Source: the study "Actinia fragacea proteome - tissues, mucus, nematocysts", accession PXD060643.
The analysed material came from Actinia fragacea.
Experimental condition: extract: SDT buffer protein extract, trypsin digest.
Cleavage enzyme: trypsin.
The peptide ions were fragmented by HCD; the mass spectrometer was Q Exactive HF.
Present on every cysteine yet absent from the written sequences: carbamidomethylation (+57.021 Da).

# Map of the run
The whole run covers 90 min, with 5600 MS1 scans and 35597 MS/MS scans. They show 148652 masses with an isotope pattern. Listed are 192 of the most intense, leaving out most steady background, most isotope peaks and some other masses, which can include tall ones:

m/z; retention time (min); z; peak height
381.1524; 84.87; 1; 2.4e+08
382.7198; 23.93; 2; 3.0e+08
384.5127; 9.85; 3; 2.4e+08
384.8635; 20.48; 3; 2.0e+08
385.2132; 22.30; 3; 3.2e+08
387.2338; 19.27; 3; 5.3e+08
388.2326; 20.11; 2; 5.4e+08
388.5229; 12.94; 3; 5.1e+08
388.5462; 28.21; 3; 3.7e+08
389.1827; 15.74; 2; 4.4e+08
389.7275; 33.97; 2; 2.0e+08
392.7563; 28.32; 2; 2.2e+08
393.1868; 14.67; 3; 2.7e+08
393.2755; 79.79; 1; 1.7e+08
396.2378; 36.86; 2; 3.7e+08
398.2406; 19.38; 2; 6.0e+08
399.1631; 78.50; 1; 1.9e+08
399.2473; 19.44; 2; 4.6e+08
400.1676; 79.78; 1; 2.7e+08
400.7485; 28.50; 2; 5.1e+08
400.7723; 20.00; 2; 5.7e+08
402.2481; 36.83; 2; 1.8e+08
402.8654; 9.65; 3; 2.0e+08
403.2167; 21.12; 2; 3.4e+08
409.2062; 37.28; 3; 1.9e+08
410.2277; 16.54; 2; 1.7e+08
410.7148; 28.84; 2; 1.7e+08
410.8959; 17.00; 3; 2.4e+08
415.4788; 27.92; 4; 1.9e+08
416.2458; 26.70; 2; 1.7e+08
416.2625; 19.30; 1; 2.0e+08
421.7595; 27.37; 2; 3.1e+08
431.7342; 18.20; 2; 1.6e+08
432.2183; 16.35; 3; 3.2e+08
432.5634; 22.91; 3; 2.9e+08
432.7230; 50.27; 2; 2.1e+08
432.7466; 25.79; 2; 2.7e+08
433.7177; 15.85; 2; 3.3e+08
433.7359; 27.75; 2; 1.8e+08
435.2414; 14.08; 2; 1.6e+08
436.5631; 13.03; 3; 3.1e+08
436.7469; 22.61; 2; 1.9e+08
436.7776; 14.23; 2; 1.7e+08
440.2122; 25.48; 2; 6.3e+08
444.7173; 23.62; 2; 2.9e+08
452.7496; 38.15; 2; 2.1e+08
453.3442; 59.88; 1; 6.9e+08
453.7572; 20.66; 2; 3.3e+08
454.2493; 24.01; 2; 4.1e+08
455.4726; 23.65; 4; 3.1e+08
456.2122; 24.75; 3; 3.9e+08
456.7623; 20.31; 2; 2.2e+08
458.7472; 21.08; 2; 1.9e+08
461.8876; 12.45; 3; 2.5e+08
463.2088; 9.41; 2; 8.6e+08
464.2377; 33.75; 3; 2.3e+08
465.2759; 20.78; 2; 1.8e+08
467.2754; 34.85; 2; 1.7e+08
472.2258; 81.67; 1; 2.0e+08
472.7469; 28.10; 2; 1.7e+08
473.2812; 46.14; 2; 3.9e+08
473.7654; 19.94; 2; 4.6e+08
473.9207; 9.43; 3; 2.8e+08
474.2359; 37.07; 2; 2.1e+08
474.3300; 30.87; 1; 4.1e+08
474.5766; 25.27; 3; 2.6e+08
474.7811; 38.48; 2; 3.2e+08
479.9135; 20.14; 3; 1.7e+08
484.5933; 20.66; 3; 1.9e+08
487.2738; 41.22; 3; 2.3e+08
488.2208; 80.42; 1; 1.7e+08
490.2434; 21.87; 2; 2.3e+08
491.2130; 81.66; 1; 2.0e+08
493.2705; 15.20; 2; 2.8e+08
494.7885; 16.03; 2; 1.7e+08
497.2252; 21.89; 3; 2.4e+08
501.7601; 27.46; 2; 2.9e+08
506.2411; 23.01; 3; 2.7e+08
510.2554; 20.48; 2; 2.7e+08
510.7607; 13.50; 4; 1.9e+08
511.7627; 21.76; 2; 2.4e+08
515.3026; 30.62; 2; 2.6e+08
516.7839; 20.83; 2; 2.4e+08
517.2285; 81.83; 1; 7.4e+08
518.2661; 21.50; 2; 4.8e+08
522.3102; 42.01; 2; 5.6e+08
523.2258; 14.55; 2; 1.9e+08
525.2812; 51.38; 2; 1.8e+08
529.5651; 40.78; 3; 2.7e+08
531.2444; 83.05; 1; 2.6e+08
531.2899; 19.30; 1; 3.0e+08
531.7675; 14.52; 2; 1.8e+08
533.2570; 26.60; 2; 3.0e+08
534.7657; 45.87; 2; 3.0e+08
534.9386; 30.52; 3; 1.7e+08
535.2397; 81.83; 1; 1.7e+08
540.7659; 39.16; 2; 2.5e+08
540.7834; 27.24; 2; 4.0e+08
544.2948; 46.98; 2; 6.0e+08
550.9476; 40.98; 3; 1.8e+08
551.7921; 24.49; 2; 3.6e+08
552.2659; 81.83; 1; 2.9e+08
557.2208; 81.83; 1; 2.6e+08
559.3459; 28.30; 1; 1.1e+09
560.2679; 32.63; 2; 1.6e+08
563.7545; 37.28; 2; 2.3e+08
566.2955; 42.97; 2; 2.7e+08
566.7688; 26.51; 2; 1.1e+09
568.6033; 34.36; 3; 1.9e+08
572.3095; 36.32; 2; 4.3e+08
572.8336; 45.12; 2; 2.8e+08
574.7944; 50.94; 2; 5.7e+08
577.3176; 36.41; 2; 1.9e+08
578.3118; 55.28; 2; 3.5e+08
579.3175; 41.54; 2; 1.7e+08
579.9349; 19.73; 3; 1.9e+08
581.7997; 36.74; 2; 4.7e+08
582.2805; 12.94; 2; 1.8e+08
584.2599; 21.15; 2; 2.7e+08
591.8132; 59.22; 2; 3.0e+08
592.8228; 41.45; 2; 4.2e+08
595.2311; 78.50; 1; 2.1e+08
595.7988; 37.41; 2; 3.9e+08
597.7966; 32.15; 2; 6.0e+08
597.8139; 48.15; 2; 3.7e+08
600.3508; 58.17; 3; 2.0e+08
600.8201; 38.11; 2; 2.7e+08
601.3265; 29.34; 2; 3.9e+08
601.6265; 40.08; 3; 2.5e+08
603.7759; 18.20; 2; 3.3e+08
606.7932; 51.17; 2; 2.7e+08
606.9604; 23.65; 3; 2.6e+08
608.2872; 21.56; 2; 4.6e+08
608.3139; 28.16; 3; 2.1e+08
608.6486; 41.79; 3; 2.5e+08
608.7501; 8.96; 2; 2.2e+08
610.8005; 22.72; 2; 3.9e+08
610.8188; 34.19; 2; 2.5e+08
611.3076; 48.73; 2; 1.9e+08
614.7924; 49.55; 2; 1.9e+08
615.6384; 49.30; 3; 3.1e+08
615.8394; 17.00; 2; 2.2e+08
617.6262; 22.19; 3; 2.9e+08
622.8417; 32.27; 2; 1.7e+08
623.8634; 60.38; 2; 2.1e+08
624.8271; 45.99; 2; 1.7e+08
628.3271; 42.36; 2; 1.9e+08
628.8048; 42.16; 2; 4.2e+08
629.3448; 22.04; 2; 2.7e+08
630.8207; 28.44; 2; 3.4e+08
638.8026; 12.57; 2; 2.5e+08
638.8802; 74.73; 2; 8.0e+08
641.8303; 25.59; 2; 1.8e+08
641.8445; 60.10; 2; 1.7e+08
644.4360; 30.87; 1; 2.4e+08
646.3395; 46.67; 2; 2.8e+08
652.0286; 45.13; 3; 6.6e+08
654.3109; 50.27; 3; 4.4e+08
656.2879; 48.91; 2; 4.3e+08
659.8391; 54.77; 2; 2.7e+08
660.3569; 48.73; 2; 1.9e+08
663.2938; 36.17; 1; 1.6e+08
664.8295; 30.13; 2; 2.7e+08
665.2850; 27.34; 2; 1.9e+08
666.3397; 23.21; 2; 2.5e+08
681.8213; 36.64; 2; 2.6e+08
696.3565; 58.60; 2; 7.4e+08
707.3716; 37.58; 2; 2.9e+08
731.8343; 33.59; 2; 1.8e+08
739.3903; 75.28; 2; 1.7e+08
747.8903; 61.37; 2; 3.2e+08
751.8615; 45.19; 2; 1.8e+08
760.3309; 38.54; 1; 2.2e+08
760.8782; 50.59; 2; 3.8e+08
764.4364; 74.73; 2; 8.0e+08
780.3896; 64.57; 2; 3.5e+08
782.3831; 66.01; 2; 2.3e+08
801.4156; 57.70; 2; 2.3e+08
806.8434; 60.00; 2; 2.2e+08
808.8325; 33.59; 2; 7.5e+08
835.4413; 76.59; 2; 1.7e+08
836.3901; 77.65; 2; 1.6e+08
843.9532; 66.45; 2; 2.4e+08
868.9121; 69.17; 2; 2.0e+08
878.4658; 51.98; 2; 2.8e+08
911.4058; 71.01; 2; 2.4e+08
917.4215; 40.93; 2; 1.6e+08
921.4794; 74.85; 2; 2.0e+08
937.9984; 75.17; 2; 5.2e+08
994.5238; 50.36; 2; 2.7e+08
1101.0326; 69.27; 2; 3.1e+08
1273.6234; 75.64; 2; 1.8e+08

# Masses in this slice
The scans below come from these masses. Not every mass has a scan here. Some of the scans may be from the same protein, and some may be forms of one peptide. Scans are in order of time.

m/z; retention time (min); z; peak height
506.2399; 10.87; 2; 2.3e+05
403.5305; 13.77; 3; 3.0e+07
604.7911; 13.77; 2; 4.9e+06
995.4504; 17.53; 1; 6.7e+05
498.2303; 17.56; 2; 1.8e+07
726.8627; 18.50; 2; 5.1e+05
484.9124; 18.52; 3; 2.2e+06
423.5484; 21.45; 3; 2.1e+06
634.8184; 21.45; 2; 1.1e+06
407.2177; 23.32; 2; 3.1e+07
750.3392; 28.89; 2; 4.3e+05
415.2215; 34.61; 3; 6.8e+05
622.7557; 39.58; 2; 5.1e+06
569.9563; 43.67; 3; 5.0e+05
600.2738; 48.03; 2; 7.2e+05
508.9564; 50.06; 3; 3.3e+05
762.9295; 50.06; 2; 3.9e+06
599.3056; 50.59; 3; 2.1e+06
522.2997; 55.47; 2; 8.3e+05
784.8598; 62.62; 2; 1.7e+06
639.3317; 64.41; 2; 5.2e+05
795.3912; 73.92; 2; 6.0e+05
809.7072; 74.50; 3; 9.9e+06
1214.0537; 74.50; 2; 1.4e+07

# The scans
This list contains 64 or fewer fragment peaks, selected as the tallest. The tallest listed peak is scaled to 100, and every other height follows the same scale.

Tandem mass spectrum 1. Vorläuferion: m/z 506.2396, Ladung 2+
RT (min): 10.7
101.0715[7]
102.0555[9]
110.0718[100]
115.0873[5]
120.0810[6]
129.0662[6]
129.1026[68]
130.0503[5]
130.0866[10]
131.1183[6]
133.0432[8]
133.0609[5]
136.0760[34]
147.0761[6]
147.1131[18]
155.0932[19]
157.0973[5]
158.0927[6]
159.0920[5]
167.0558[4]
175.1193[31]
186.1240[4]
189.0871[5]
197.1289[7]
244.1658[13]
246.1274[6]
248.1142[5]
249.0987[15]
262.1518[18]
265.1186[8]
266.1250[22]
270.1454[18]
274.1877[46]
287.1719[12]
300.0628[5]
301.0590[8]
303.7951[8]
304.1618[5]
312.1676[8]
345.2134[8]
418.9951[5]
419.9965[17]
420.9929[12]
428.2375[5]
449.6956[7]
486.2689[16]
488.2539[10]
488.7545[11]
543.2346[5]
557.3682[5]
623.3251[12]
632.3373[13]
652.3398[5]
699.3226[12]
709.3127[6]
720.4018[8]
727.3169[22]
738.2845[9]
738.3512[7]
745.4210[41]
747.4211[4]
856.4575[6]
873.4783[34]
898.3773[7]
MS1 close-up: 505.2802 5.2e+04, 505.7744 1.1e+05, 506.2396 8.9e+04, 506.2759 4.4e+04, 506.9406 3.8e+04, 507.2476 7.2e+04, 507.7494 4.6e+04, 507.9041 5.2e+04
First choice: ICDHPDVR (prob. 90%)
From: 10-formyltetrahydrofolate dehydrogenase (LOC116305890, A0A6P8IXC6, Actinia tenebrosa)
Ions assigned:
- 110.0718: Imm-H
- 133.0432: Imm-C(cam)
- 158.0927: y1-NH3+
- 175.1193: y1+
- 246.1274: a2+
- 274.1877: y2+
- 312.1676: y5++
- 449.6956: y7++
- 486.2689: y4+
- 623.3251: y5+
- 738.2845: b6+
- 738.3512: y6+
- 898.3773: y7+

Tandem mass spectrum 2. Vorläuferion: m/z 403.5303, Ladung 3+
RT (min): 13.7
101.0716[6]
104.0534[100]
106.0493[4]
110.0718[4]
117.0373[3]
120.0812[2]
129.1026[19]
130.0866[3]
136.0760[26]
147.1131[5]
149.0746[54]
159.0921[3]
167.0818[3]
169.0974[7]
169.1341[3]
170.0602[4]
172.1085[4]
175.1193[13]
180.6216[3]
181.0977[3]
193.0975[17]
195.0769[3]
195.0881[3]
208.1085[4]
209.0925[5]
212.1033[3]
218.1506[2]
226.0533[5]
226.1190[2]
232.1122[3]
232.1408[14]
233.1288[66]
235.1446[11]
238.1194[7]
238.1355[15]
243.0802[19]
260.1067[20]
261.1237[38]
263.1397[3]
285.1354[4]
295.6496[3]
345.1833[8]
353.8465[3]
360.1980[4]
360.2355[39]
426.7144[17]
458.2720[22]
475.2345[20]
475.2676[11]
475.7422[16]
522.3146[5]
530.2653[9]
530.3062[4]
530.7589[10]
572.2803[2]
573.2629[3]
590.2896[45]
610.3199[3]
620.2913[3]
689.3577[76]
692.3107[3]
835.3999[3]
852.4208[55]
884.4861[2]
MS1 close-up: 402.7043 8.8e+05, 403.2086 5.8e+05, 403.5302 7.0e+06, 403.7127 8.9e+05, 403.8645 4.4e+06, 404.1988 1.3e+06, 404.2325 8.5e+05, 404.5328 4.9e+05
First choice: MQPYVDDKGR (prob. 99%)
From: Spectrin alpha chain, non-erythrocytic 1-like (LOC116308157, A0A6P8J9G7, Actinia tenebrosa)
Ions assigned:
- 101.0716: Imm-Q
- 104.0534: Imm-M
- 136.0760: Imm-Y
- 172.1085: y3-NH3++
- 175.1193: y1+
- 180.6216: y3++
- 226.1190: int. QP
- 232.1122: a2+
- 232.1408: y2+
- 233.1288: int. PY-CO
- 235.1446: int. YV-CO
- 238.1355: y4++
- 243.0802: b2-NH3+
- 260.1067: b2+
- 261.1237: int. PY
- 263.1397: int. YV
- 295.6496: y5++
- 345.1833: y6++
- 360.2355: y3+
- 426.7144: y7++
- 475.2676: y4+
- 530.2653: y9-H2O++
- 530.7589: y9-NH3++
- 572.2803: y5-H2O+
- 573.2629: y5-NH3+
- 590.2896: y5+
- 689.3577: y6+
- 835.3999: y7-NH3+
- 852.4208: y7+

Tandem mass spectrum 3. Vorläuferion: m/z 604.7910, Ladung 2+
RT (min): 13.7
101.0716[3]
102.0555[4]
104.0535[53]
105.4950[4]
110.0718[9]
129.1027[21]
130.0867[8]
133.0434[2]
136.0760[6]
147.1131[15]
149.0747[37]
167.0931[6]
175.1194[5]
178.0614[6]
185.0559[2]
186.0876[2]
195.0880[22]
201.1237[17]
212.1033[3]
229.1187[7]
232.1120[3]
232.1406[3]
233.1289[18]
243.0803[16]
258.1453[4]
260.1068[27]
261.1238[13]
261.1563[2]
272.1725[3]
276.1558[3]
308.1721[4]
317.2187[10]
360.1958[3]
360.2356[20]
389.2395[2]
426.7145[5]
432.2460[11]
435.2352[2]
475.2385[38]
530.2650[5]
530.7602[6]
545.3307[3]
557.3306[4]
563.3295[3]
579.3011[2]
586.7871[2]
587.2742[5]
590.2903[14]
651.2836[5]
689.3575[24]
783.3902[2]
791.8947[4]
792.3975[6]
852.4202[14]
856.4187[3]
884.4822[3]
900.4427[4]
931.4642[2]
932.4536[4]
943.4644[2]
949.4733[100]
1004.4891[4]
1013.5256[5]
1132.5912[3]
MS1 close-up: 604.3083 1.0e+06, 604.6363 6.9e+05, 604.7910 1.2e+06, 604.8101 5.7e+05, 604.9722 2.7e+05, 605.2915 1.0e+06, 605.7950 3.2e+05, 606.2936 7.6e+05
The same neutral mass as scan 2, at another charge and at about the same time. Recurring here: scan 2's b2+, y1+, y2+, y3+, y5+, y6+, y7+ and y7++.
First choice: MQPYVDDKGR (prob. 99%)
From: Spectrin alpha chain, non-erythrocytic 1-like (LOC116308157, A0A6P8J9G7, Actinia tenebrosa)
Ions assigned:
- 101.0716: Imm-Q
- 104.0535: Imm-M
- 136.0760: Imm-Y
- 175.1194: y1+
- 232.1120: a2+
- 232.1406: y2+
- 233.1289: int. PY-CO
- 243.0803: b2-NH3+
- 260.1068: b2+
- 261.1238: int. PY
- 360.2356: y3+
- 426.7145: y7++
- 475.2385: y8++
- 530.2650: y9-H2O++
- 530.7602: y9-NH3++
- 590.2903: y5+
- 689.3575: y6+
- 852.4202: y7+
- 931.4642: y8-H2O+
- 932.4536: y8-NH3+
- 949.4733: y8+
Looks chimeric with: GHLDNNPALEK (2+), giving y1+ 147.1131, b2+ 195.0880, y2+ 276.1558, b3+ 308.1721, y3+ 389.2395, y5+ 557.3306, b6+ 651.2836, y8+ 900.4427, y9+ 1013.5256

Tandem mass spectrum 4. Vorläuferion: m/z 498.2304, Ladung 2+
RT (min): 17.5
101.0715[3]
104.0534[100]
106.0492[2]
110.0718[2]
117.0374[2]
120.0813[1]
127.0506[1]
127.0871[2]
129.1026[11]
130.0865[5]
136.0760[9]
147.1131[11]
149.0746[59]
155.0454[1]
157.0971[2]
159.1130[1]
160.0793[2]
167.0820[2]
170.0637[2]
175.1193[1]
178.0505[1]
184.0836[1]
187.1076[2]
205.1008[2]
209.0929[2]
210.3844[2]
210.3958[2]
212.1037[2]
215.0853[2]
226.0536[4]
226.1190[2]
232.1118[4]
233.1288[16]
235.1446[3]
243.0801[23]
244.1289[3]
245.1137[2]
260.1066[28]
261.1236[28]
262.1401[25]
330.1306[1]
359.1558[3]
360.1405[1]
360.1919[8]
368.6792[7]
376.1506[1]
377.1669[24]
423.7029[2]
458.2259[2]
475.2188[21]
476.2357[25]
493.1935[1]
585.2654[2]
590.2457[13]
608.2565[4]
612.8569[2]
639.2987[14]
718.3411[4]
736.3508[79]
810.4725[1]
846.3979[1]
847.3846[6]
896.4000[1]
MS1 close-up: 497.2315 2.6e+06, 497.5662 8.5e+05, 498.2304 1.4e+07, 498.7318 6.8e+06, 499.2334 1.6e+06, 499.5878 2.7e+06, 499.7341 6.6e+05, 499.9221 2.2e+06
Compared with scan 3, this peptide measures about 213.12 Da lighter. The peaks in common include that scan's b2+. Moved by the same mass: that scan's y3+ to 147.1131 (y1+ here), y5+ to 377.1669 (y3+ here), y6+ to 476.2357 (y4+ here), y7+ to 639.2987 (y5+ here), y8+ to 736.3508 (y6+ here).
First choice: MQPYVDDK (prob. 99%)
From: Spectrin alpha chain, non-erythrocytic 1-like (LOC116308157, A0A6P8J9G7, Actinia tenebrosa)
Ions assigned:
- 101.0715: Imm-Q
- 104.0534: Imm-M
- 129.1026: y1-H2O+
- 130.0865: y1-NH3+
- 136.0760: Imm-Y
- 147.1131: y1+
- 226.1190: int. QP
- 232.1118: a2+
- 233.1288: int. PY-CO
- 243.0801: b2-NH3+
- 244.1289: y2-H2O+
- 245.1137: y2-NH3+
- 260.1066: b2+
- 261.1236: int. PY
- 262.1401: y2+
- 330.1306: int. VDD
- 359.1558: y3-H2O+
- 360.1405: y3-NH3+
- 360.1919: int. PYV
- 368.6792: y6++
- 377.1669: y3+
- 423.7029: y7-H2O++
- 458.2259: y4-H2O+
- 475.2188: int. PYVD
- 476.2357: y4+
- 493.1935: int. YVDD
- 590.2457: int. PYVDD
- 639.2987: y5+
- 718.3411: y6-H2O+
- 736.3508: y6+
- 846.3979: y7-H2O+
- 847.3846: y7-NH3+

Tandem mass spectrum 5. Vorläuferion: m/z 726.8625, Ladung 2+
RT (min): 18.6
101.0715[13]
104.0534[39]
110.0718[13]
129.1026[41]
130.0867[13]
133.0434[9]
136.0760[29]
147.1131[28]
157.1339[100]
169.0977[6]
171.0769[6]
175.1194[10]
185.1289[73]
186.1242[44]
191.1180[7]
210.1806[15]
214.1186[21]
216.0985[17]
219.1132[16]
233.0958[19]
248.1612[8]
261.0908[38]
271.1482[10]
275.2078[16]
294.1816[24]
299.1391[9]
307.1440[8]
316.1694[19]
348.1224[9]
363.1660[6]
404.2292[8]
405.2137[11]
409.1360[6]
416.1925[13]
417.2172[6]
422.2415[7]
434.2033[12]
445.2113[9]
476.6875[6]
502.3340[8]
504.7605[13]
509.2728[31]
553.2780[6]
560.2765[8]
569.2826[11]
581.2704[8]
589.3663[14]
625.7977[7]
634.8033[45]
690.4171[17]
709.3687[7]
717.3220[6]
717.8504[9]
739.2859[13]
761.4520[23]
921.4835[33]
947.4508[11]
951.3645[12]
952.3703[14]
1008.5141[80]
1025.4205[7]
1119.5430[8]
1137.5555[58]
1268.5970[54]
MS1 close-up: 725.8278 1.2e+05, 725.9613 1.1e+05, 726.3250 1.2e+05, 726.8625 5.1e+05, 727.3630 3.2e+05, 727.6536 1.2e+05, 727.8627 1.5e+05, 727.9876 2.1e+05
First choice: AIMESCATSNLKK (prob. 99%)
From: 10-formyltetrahydrofolate dehydrogenase (LOC116305890, A0A6P8IXC6, Actinia tenebrosa)
Ions assigned:
- 104.0534: Imm-M
- 129.1026: y1-H2O+
- 130.0867: y1-NH3+
- 133.0434: Imm-C(cam)
- 147.1131: y1+
- 157.1339: a2+
- 185.1289: b2+
- 233.0958: int. ME-CO
- 261.0908: int. ME
- 275.2078: y2+
- 316.1694: b3+
- 348.1224: int. MES
- 417.2172: a4+
- 445.2113: b4+
- 502.3340: y4+
- 504.7605: y9++
- 560.2765: y10-H2O++
- 569.2826: y10++
- 589.3663: y5+
- 625.7977: y11-H2O++
- 634.8033: y11++
- 690.4171: y6+
- 761.4520: y7+
- 921.4835: y8+
- 1008.5141: y9+
- 1119.5430: y10-H2O+
- 1137.5555: y10+
- 1268.5970: y11+

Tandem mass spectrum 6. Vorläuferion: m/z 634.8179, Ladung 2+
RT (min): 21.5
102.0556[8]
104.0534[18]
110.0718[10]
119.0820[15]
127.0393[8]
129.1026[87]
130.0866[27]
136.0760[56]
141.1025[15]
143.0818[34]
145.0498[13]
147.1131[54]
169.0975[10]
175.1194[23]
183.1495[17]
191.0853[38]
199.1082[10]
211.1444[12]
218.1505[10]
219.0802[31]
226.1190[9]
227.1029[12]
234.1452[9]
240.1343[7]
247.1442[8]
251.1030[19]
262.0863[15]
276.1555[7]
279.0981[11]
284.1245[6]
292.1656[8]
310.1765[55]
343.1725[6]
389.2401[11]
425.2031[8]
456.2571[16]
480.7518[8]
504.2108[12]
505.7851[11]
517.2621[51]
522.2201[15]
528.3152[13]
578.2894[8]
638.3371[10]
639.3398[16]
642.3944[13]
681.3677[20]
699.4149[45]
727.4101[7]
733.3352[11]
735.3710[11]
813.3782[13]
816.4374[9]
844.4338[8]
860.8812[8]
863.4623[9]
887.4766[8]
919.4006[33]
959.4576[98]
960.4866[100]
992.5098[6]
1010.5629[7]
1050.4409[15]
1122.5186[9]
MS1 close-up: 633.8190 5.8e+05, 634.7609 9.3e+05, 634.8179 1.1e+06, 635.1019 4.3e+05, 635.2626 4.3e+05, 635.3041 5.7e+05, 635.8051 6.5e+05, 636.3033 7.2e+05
First choice: GREIPGAYDYK (prob. 99%)
From: Spectrin alpha chain, non-erythrocytic 1-like (LOC116308157, A0A6P8J9G7, Actinia tenebrosa)
Ions assigned:
- 102.0556: Imm-E
- 129.1026: y1-H2O+
- 130.0866: y1-NH3+
- 136.0760: Imm-Y
- 147.1131: y1+
- 226.1190: int. PGA
- 292.1656: y2-H2O+
- 310.1765: y2+
- 343.1725: b3+
- 425.2031: y3+
- 456.2571: b4+
- 504.2108: int. PGAYD
- 681.3677: b7+
- 813.3782: y7+
- 816.4374: a8+
- 844.4338: b8+
- 959.4576: b9+
- 1122.5186: b10+

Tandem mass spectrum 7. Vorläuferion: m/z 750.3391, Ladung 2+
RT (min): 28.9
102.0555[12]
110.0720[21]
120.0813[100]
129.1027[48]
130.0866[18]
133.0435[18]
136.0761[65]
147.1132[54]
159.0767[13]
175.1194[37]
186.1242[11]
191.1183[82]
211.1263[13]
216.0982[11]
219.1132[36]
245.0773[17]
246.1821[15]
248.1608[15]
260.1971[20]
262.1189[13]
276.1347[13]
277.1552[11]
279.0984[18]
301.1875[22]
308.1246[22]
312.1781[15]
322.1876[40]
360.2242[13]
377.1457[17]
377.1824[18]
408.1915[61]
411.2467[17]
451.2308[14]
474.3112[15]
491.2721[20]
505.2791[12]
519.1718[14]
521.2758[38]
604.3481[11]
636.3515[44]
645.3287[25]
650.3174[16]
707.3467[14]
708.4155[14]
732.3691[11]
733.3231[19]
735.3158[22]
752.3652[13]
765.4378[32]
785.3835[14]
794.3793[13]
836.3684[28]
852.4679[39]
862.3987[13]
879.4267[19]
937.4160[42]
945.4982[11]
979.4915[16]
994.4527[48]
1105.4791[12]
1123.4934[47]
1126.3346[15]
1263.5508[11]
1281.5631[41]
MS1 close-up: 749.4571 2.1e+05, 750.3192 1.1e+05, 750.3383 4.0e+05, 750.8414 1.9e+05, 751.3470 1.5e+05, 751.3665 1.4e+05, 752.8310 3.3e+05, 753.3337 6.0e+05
First choice: AFGTEDQTEICTK (prob. 99%)
From: Ribosome maturation protein SBDS (LOC116294751, A0A6P8HRY8, Actinia tenebrosa)
Ions assigned:
- 102.0555: Imm-E
- 120.0813: Imm-F
- 129.1027: y1-H2O+
- 130.0866: y1-NH3+
- 133.0435: Imm-C(cam)
- 147.1132: y1+
- 159.0767: int. GT
- 191.1183: a2+
- 219.1132: b2+
- 245.0773: int. ED
- 248.1608: y2+
- 276.1347: b3+
- 377.1824: b4+
- 408.1915: y3+
- 521.2758: y4+
- 650.3174: y5+
- 862.3987: y7-NH3+
- 879.4267: y7+
- 994.4527: y8+
- 1105.4791: y9-H2O+
- 1123.4934: y9+
- 1263.5508: y11-H2O+
- 1281.5631: y11+

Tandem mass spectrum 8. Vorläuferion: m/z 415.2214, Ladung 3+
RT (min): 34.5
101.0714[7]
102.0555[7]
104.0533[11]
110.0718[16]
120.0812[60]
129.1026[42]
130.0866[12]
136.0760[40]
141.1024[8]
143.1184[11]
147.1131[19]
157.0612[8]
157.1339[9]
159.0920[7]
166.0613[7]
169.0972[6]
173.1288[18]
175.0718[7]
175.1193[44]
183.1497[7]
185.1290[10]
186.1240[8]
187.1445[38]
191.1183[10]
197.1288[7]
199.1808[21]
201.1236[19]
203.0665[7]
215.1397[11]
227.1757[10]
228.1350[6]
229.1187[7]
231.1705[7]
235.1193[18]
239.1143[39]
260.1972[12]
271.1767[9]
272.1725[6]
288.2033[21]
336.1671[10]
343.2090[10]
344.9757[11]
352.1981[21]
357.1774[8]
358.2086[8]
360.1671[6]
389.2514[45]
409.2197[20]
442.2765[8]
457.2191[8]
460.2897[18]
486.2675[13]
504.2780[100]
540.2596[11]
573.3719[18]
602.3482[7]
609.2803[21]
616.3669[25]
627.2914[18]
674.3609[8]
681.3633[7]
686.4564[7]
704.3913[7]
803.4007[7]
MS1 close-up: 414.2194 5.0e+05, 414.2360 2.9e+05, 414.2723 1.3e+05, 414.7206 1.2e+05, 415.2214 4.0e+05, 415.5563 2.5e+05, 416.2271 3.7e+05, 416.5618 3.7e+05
First choice: THIGMSIDTLR (prob. 99%)
From: 10-formyltetrahydrofolate dehydrogenase (LOC116305890, A0A6P8IXC6, Actinia tenebrosa)
Ions assigned:
- 104.0533: Imm-M
- 110.0718: Imm-H
- 175.1193: y1+
- 186.1240: y3-H2O++
- 239.1143: b2+
- 271.1767: y2-NH3+
- 288.2033: y2+
- 352.1981: b3+
- 389.2514: y3+
- 409.2197: b4+
- 486.2675: y4-H2O+
- 504.2780: y4+
- 540.2596: b5+
- 609.2803: b6-H2O+
- 627.2914: b6+
- 704.3913: y6+

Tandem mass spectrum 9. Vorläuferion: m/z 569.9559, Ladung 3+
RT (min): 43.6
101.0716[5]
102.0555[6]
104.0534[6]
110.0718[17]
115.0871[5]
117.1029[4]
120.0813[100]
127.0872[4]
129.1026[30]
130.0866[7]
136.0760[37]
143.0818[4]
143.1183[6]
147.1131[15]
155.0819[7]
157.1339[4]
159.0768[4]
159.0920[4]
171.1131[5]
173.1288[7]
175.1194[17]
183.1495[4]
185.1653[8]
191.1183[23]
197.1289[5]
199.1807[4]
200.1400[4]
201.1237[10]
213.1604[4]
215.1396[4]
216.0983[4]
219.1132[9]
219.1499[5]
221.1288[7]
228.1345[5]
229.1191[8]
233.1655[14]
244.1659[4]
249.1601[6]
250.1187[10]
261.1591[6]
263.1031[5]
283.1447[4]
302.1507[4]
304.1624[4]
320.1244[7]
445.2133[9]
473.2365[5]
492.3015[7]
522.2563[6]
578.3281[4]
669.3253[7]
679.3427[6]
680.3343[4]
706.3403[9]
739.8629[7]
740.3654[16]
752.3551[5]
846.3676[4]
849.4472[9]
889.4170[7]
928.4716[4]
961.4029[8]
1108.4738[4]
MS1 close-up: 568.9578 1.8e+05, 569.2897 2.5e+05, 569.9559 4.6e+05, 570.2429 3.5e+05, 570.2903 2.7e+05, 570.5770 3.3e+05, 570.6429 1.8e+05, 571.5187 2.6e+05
First choice: LFVEESIHDEYVAR via the M+1 peak (prob. 30%)
From: 10-formyltetrahydrofolate dehydrogenase (LOC116305890, A0A6P8IXC6, Actinia tenebrosa), if the peptide is right
Ions assigned:
- 102.0555: Imm-E
- 110.0718: Imm-H
- 120.0813: Imm-F
- 136.0760: Imm-Y
- 175.1194: y1+
- 233.1655: a2+
- 261.1591: b2+
- 445.2133: y7++
- 752.3551: y6+
- 889.4170: y7+

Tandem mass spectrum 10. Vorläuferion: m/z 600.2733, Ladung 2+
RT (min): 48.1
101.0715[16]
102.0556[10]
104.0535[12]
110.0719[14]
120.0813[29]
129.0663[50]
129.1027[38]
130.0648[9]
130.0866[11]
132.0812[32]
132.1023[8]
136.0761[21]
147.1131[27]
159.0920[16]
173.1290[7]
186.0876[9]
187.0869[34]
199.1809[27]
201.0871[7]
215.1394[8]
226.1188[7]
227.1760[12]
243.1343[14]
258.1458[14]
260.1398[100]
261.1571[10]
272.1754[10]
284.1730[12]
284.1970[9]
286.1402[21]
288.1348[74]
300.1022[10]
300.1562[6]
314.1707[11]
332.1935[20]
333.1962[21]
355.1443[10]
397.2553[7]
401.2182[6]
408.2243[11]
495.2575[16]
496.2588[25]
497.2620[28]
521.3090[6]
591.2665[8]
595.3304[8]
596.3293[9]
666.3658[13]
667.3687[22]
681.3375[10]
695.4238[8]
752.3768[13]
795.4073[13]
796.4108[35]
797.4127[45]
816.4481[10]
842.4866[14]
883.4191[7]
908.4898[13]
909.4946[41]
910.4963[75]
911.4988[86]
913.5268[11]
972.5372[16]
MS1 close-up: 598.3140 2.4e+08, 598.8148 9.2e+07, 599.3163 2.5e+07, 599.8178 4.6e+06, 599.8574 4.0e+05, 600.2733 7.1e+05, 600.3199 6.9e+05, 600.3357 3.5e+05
First choice: QGMMACLFNK (prob. 90%)
From: 10-formyltetrahydrofolate dehydrogenase (LOC116305890, A0A6P8IXC6, Actinia tenebrosa)
Ions assigned:
- 101.0715: a1+
- 104.0535: Imm-M
- 120.0813: Imm-F
- 129.1027: y1-H2O+
- 130.0866: y1-NH3+
- 147.1131: y1+
- 186.0876: b2+
- 261.1571: y2+
- 300.1022: b3-NH3+
- 408.2243: y3+
- 521.3090: y4+
- 591.2665: p-H2O++
- 681.3375: y5+
- 752.3768: y6+
- 883.4191: y7+
Looks chimeric with: DGLAFNAIIHK (2+), giving y2+ 284.1730, b3+ 286.1402, y3+ 397.2553, y6+ 695.4238, y7+ 842.4866, y8+ 913.5268

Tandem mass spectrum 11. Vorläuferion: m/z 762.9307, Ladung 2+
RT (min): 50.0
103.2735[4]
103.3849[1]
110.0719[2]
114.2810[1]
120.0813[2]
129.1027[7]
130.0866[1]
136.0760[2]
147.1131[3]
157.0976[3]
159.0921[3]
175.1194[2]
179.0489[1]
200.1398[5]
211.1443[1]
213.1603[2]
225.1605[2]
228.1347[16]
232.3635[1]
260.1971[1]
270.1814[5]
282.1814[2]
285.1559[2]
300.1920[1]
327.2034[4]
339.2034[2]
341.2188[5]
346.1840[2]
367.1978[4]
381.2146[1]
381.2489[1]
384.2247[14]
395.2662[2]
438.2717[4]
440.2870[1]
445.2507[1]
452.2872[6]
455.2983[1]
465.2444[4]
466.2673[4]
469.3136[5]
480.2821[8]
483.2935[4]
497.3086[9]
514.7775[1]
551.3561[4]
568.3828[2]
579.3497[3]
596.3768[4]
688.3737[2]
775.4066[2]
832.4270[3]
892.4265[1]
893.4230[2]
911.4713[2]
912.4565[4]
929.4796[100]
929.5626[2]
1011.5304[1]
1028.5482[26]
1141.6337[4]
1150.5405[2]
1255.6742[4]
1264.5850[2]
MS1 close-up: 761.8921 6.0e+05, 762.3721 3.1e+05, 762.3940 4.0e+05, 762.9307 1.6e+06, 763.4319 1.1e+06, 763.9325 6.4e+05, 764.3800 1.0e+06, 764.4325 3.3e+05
First choice: GVINIVPGSGSVVGNR (prob. 99%)
From: 10-formyltetrahydrofolate dehydrogenase (LOC116305890, A0A6P8IXC6, Actinia tenebrosa)
Ions assigned:
- 129.1027: a2+
- 157.0976: b2+
- 175.1194: y1+
- 200.1398: int. IN-CO
- 213.1603: int. VI
- 228.1347: int. IN
- 270.1814: b3+
- 327.2034: int. VIN
- 341.2188: int. INI
- 346.1840: y3+
- 367.1978: b4-NH3+
- 384.2247: b4+
- 440.2870: int. VINI
- 445.2507: y4+
- 465.2444: y10++
- 469.3136: a5+
- 480.2821: b5-NH3+
- 497.3086: b5+
- 514.7775: y11++
- 568.3828: a6+
- 579.3497: b6-NH3+
- 596.3768: b6+
- 688.3737: y7+
- 775.4066: y8+
- 832.4270: y9+
- 911.4713: y10-H2O+
- 912.4565: y10-NH3+
- 929.4796: y10+
- 1011.5304: y11-NH3+
- 1028.5482: y11+
- 1141.6337: y12+
- 1255.6742: y13+

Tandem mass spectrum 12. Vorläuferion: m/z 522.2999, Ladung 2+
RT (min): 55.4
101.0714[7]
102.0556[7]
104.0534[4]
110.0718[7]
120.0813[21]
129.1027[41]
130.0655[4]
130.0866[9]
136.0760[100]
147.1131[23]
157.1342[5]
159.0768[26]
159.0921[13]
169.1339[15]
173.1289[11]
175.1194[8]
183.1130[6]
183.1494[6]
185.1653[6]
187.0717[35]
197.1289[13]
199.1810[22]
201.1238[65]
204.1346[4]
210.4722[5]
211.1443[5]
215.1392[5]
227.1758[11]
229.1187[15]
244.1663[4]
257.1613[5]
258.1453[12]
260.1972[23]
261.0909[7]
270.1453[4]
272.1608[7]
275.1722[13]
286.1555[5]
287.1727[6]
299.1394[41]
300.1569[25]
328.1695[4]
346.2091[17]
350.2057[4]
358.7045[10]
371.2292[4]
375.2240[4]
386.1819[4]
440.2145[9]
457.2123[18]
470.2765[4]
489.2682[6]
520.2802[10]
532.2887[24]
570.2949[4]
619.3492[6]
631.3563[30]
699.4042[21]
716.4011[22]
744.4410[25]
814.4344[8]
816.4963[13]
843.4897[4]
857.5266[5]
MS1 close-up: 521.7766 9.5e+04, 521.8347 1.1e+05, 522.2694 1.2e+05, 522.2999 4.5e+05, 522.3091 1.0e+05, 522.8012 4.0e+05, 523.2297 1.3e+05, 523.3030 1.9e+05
First choice: DALLVWAQK (prob. 99%)
From: Nesprin-1-like (LOC116308019, A0A6P8J3K3, Actinia tenebrosa)
Ions assigned:
- 101.0714: Imm-Q
- 129.1027: y1-H2O+
- 130.0866: y1-NH3+
- 147.1131: y1+
- 159.0768: a2+
- 159.0921: Imm-W
- 187.0717: b2+
- 257.1613: y2-H2O+
- 258.1453: y2-NH3+
- 272.1608: a3+
- 275.1722: y2+
- 300.1569: b3+
- 346.2091: y3+
- 386.1819: int. WAQ
- 470.2765: int. LVWA
- 532.2887: y4+
- 631.3563: y5+
- 744.4410: y6+
- 857.5266: y7+

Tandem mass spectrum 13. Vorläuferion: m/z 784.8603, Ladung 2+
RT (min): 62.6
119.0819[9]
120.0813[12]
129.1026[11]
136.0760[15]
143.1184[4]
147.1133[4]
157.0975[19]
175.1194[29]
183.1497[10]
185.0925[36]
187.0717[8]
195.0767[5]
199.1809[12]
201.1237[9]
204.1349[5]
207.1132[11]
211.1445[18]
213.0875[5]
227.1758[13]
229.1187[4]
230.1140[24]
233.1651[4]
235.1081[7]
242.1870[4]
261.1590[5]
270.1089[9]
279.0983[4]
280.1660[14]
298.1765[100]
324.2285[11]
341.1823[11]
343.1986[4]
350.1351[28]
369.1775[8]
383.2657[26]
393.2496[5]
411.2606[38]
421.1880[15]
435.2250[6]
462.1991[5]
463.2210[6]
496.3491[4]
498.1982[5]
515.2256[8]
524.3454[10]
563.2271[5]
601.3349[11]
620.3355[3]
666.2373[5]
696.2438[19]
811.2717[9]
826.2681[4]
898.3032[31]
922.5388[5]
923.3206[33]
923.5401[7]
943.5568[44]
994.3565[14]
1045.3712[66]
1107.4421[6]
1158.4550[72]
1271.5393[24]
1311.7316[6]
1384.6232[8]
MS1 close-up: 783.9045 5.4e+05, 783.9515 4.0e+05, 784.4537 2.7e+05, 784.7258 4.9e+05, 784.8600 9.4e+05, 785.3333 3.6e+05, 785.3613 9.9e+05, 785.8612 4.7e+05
First choice: SPLIIFSDCDMDR (prob. 99%)
From: 10-formyltetrahydrofolate dehydrogenase (LOC116305890, A0A6P8IXC6, Actinia tenebrosa)
Ions assigned:
- 120.0813: Imm-F
- 157.0975: a2+
- 175.1194: y1+
- 183.1497: int. PL-CO
- 185.0925: b2+
- 199.1809: int. LI-CO
- 207.1132: int. FS-CO
- 211.1445: int. PL
- 227.1758: int. LI
- 233.1651: int. IF-CO
- 235.1081: int. FS
- 261.1590: int. IF
- 280.1660: b3-H2O+
- 298.1765: b3+
- 324.2285: int. PLI
- 350.1351: int. FSD
- 383.2657: a4+
- 393.2496: b4-H2O+
- 411.2606: b4+
- 421.1880: y3+
- 463.2210: int. IFSD
- 496.3491: a5+
- 524.3454: b5+
- 696.2438: y5+
- 811.2717: y6+
- 898.3032: y7+
- 1045.3712: y8+
- 1158.4550: y9+
- 1271.5393: y10+
- 1384.6232: y11+

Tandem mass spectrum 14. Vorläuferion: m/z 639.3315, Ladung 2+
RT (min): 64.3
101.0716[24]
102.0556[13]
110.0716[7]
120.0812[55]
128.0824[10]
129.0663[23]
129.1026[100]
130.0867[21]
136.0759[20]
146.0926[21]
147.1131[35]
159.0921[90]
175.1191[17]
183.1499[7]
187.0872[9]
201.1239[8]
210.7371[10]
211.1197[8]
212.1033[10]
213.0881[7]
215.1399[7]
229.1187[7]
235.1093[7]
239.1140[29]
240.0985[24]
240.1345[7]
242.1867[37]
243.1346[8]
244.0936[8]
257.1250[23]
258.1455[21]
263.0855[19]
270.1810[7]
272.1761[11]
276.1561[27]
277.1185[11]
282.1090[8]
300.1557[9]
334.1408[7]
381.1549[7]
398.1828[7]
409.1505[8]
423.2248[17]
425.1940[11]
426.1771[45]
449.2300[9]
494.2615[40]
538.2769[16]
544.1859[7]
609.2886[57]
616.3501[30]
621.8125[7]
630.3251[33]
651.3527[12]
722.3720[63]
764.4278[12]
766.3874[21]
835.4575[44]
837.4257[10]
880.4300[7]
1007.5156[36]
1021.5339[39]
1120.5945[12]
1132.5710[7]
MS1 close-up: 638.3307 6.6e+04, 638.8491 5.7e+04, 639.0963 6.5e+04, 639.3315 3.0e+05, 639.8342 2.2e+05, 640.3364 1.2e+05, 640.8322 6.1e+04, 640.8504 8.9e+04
First choice: QQWLIDAFEK (prob. 99%)
From: Phosphoinositide phospholipase C (LOC116307970, A0A6P8JC04, Actinia tenebrosa)
Ions assigned:
- 101.0716: a1+
- 102.0556: Imm-E
- 120.0812: Imm-F
- 129.1026: y1-H2O+
- 130.0867: y1-NH3+
- 147.1131: y1+
- 159.0921: Imm-W
- 201.1239: int. ID-CO
- 229.1187: int. ID
- 239.1140: b2-H2O+
- 240.0985: b2-NH3+
- 257.1250: b2+
- 258.1455: y2-H2O+
- 276.1561: y2+
- 277.1185: int. FE
- 300.1557: int. IDA
- 334.1408: int. DAF
- 423.2248: y3+
- 425.1940: b3-H2O+
- 426.1771: b3-NH3+
- 494.2615: y4+
- 538.2769: b4-H2O+
- 609.2886: y5+
- 630.3251: p-H2O++
- 722.3720: y6+
- 766.3874: b6-H2O+
- 835.4575: y7+
- 837.4257: b7-H2O+
- 1021.5339: y8+
- 1132.5710: y9-NH3+

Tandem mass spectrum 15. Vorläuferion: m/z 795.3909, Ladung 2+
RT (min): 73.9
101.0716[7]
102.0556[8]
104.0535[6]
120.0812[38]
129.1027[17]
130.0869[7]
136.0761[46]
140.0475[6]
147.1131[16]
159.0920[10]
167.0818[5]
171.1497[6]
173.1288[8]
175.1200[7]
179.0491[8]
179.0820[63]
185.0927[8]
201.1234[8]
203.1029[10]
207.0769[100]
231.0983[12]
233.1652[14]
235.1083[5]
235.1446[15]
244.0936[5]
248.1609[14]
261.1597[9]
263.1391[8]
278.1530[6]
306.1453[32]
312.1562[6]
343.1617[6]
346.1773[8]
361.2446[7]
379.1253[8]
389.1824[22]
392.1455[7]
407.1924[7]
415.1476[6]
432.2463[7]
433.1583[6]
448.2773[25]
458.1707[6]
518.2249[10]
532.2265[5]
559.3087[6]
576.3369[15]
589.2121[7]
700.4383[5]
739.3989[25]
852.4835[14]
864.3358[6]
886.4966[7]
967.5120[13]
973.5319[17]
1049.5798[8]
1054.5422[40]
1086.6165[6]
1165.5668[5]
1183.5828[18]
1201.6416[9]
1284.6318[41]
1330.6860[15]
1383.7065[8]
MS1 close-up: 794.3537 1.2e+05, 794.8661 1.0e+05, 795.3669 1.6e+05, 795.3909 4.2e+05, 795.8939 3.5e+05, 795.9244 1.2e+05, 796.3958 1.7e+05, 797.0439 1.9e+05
First choice: [+43.0058]-YVTESDLYQSLTK (prob. 85%)
From: Spectrin alpha chain, non-erythrocytic 1-like (LOC116308157, A0A6P8J9G7, Actinia tenebrosa)
Ions assigned:
- 101.0716: Imm-Q
- 102.0556: Imm-E
- 129.1027: y1-H2O+
- 130.0869: y1-NH3+
- 136.0761: Imm-Y
- 147.1131: y1+
- 173.1288: int. VT-CO
- 179.0820: a1+
- 201.1234: int. VT
- 203.1029: int. TE-CO
- 207.0769: b1+
- 231.0983: int. TE
- 248.1609: y2+
- 278.1530: a2+
- 306.1453: b2+
- 361.2446: y3+
- 389.1824: b3-H2O+
- 407.1924: b3+
- 433.1583: int. TESD
- 448.2773: y4+
- 518.2249: b4-H2O+
- 559.3087: y5-NH3+
- 576.3369: y5+
- 739.3989: y6+
- 852.4835: y7+
- 967.5120: y8+
- 1054.5422: y9+
- 1165.5668: y10-H2O+
- 1183.5828: y10+
- 1284.6318: y11+
- 1383.7065: y12+

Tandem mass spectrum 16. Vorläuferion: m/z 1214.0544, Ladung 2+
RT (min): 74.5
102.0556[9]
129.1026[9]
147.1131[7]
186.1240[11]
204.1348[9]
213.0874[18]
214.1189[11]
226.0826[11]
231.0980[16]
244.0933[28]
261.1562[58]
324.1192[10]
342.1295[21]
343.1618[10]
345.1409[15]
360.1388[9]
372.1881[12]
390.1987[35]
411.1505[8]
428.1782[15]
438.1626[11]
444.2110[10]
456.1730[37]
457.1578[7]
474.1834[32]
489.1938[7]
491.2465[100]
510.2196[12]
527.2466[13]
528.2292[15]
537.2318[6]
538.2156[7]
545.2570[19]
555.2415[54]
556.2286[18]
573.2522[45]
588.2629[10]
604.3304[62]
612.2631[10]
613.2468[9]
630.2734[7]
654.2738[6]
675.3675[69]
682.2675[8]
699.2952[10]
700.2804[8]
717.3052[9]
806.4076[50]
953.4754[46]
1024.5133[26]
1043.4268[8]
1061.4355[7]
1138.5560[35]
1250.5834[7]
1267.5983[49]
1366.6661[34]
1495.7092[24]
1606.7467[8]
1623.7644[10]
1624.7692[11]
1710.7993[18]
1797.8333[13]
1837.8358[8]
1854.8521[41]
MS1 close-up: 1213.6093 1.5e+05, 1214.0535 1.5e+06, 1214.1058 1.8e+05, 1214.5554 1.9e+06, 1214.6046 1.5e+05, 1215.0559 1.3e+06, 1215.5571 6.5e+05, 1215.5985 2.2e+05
First choice: ETENVGSSQEVENAFMALTEGGK (prob. 99%)
From: Spectrin alpha chain, non-erythrocytic 1-like (LOC116308157, A0A6P8J9G7, Actinia tenebrosa)
Ions assigned:
- 102.0556: a1+
- 129.1026: y1-H2O+
- 147.1131: y1+
- 186.1240: y2-H2O+
- 204.1348: y2+
- 213.0874: b2-H2O+
- 214.1189: int. NV
- 226.0826: int. EN-H2O
- 231.0980: b2+
- 244.0933: int. EN
- 261.1562: y3+
- 342.1295: b3-H2O+
- 343.1618: int. ENV
- 345.1409: int. TEN
- 360.1388: b3+
- 372.1881: y4-H2O+
- 390.1987: y4+
- 444.2110: int. TENV
- 456.1730: b4-H2O+
- 457.1578: b4-NH3+
- 474.1834: b4+
- 491.2465: y5+
- 545.2570: a5+
- 555.2415: b5-H2O+
- 556.2286: b5-NH3+
- 573.2522: b5+
- 604.3304: y6+
- 612.2631: b6-H2O+
- 613.2468: b6-NH3+
- 630.2734: b6+
- 675.3675: y7+
- 699.2952: b7-H2O+
- 700.2804: b7-NH3+
- 717.3052: b7+
- 806.4076: y8+
- 953.4754: y9+
- 1024.5133: y10+
- 1043.4268: b10-H2O+
- 1061.4355: b10+
- 1138.5560: y11+
- 1250.5834: y12-NH3+
- 1267.5983: y12+
- 1366.6661: y13+
- 1495.7092: y14+
- 1606.7467: y15-NH3+
- 1623.7644: y15+
- 1624.7692: y15+ isotope
- 1710.7993: y16+
- 1797.8333: y17+
- 1837.8358: y18-NH3+
- 1854.8521: y18+

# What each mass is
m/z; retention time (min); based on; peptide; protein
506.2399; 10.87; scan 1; ICDHPDVR; 10-formyltetrahydrofolate dehydrogenase (A0A6P8IXC6)
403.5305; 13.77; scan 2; MQPYVDDKGR; Spectrin alpha chain, non-erythrocytic 1-like (A0A6P8J9G7)
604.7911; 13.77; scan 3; MQPYVDDKGR; Spectrin alpha chain, non-erythrocytic 1-like (A0A6P8J9G7)
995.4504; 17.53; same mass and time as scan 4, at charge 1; MQPYVDDK; Spectrin alpha chain, non-erythrocytic 1-like (A0A6P8J9G7)
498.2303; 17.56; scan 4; MQPYVDDK; Spectrin alpha chain, non-erythrocytic 1-like (A0A6P8J9G7)
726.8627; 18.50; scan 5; AIMESCATSNLKK; 10-formyltetrahydrofolate dehydrogenase (A0A6P8IXC6)
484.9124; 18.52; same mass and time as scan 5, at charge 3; AIMESCATSNLKK; 10-formyltetrahydrofolate dehydrogenase (A0A6P8IXC6)
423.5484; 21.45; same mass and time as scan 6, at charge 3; GREIPGAYDYK; Spectrin alpha chain, non-erythrocytic 1-like (A0A6P8J9G7)
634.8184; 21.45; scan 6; GREIPGAYDYK; Spectrin alpha chain, non-erythrocytic 1-like (A0A6P8J9G7)
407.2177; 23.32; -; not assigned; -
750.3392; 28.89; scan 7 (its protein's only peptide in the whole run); AFGTEDQTEICTK; Ribosome maturation protein SBDS (A0A6P8HRY8) (rests on one peptide)
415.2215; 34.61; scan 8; THIGMSIDTLR; 10-formyltetrahydrofolate dehydrogenase (A0A6P8IXC6)
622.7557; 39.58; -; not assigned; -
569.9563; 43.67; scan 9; LFVEESIHDEYVAR via the M+1 peak (only a guess); 10-formyltetrahydrofolate dehydrogenase (A0A6P8IXC6), if the peptide is right
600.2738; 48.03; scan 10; QGMMACLFNK; 10-formyltetrahydrofolate dehydrogenase (A0A6P8IXC6)
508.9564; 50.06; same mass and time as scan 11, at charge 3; GVINIVPGSGSVVGNR; 10-formyltetrahydrofolate dehydrogenase (A0A6P8IXC6)
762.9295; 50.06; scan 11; GVINIVPGSGSVVGNR; 10-formyltetrahydrofolate dehydrogenase (A0A6P8IXC6)
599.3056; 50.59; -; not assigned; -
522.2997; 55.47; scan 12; DALLVWAQK; Nesprin-1-like (A0A6P8J3K3)
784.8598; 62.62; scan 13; SPLIIFSDCDMDR; 10-formyltetrahydrofolate dehydrogenase (A0A6P8IXC6)
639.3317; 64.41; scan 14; QQWLIDAFEK; Phosphoinositide phospholipase C (A0A6P8JC04)
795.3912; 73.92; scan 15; [+43.0058]-YVTESDLYQSLTK; Spectrin alpha chain, non-erythrocytic 1-like (A0A6P8J9G7)
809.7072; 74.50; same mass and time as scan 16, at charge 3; ETENVGSSQEVENAFMALTEGGK; Spectrin alpha chain, non-erythrocytic 1-like (A0A6P8J9G7)
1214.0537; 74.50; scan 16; ETENVGSSQEVENAFMALTEGGK; Spectrin alpha chain, non-erythrocytic 1-like (A0A6P8J9G7)

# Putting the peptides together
- Scans 1, 5, 8, 10, 11 and 13: 6 peptides of 10-formyltetrahydrofolate dehydrogenase (LOC116305890, A0A6P8IXC6, Actinia tenebrosa). These scans cover residues 545-555, 645-668, 681-693, 702-714 and 718-727 of its 926 residues. Scan 9 may belong here too.
- Scans 2, 3, 4, 6, 15 and 16: 5 peptides of Spectrin alpha chain, non-erythrocytic 1-like (LOC116308157, A0A6P8J9G7, Actinia tenebrosa). These scans cover residues 2339-2361, 2364-2376 and 2386-2404 of its 2414 residues.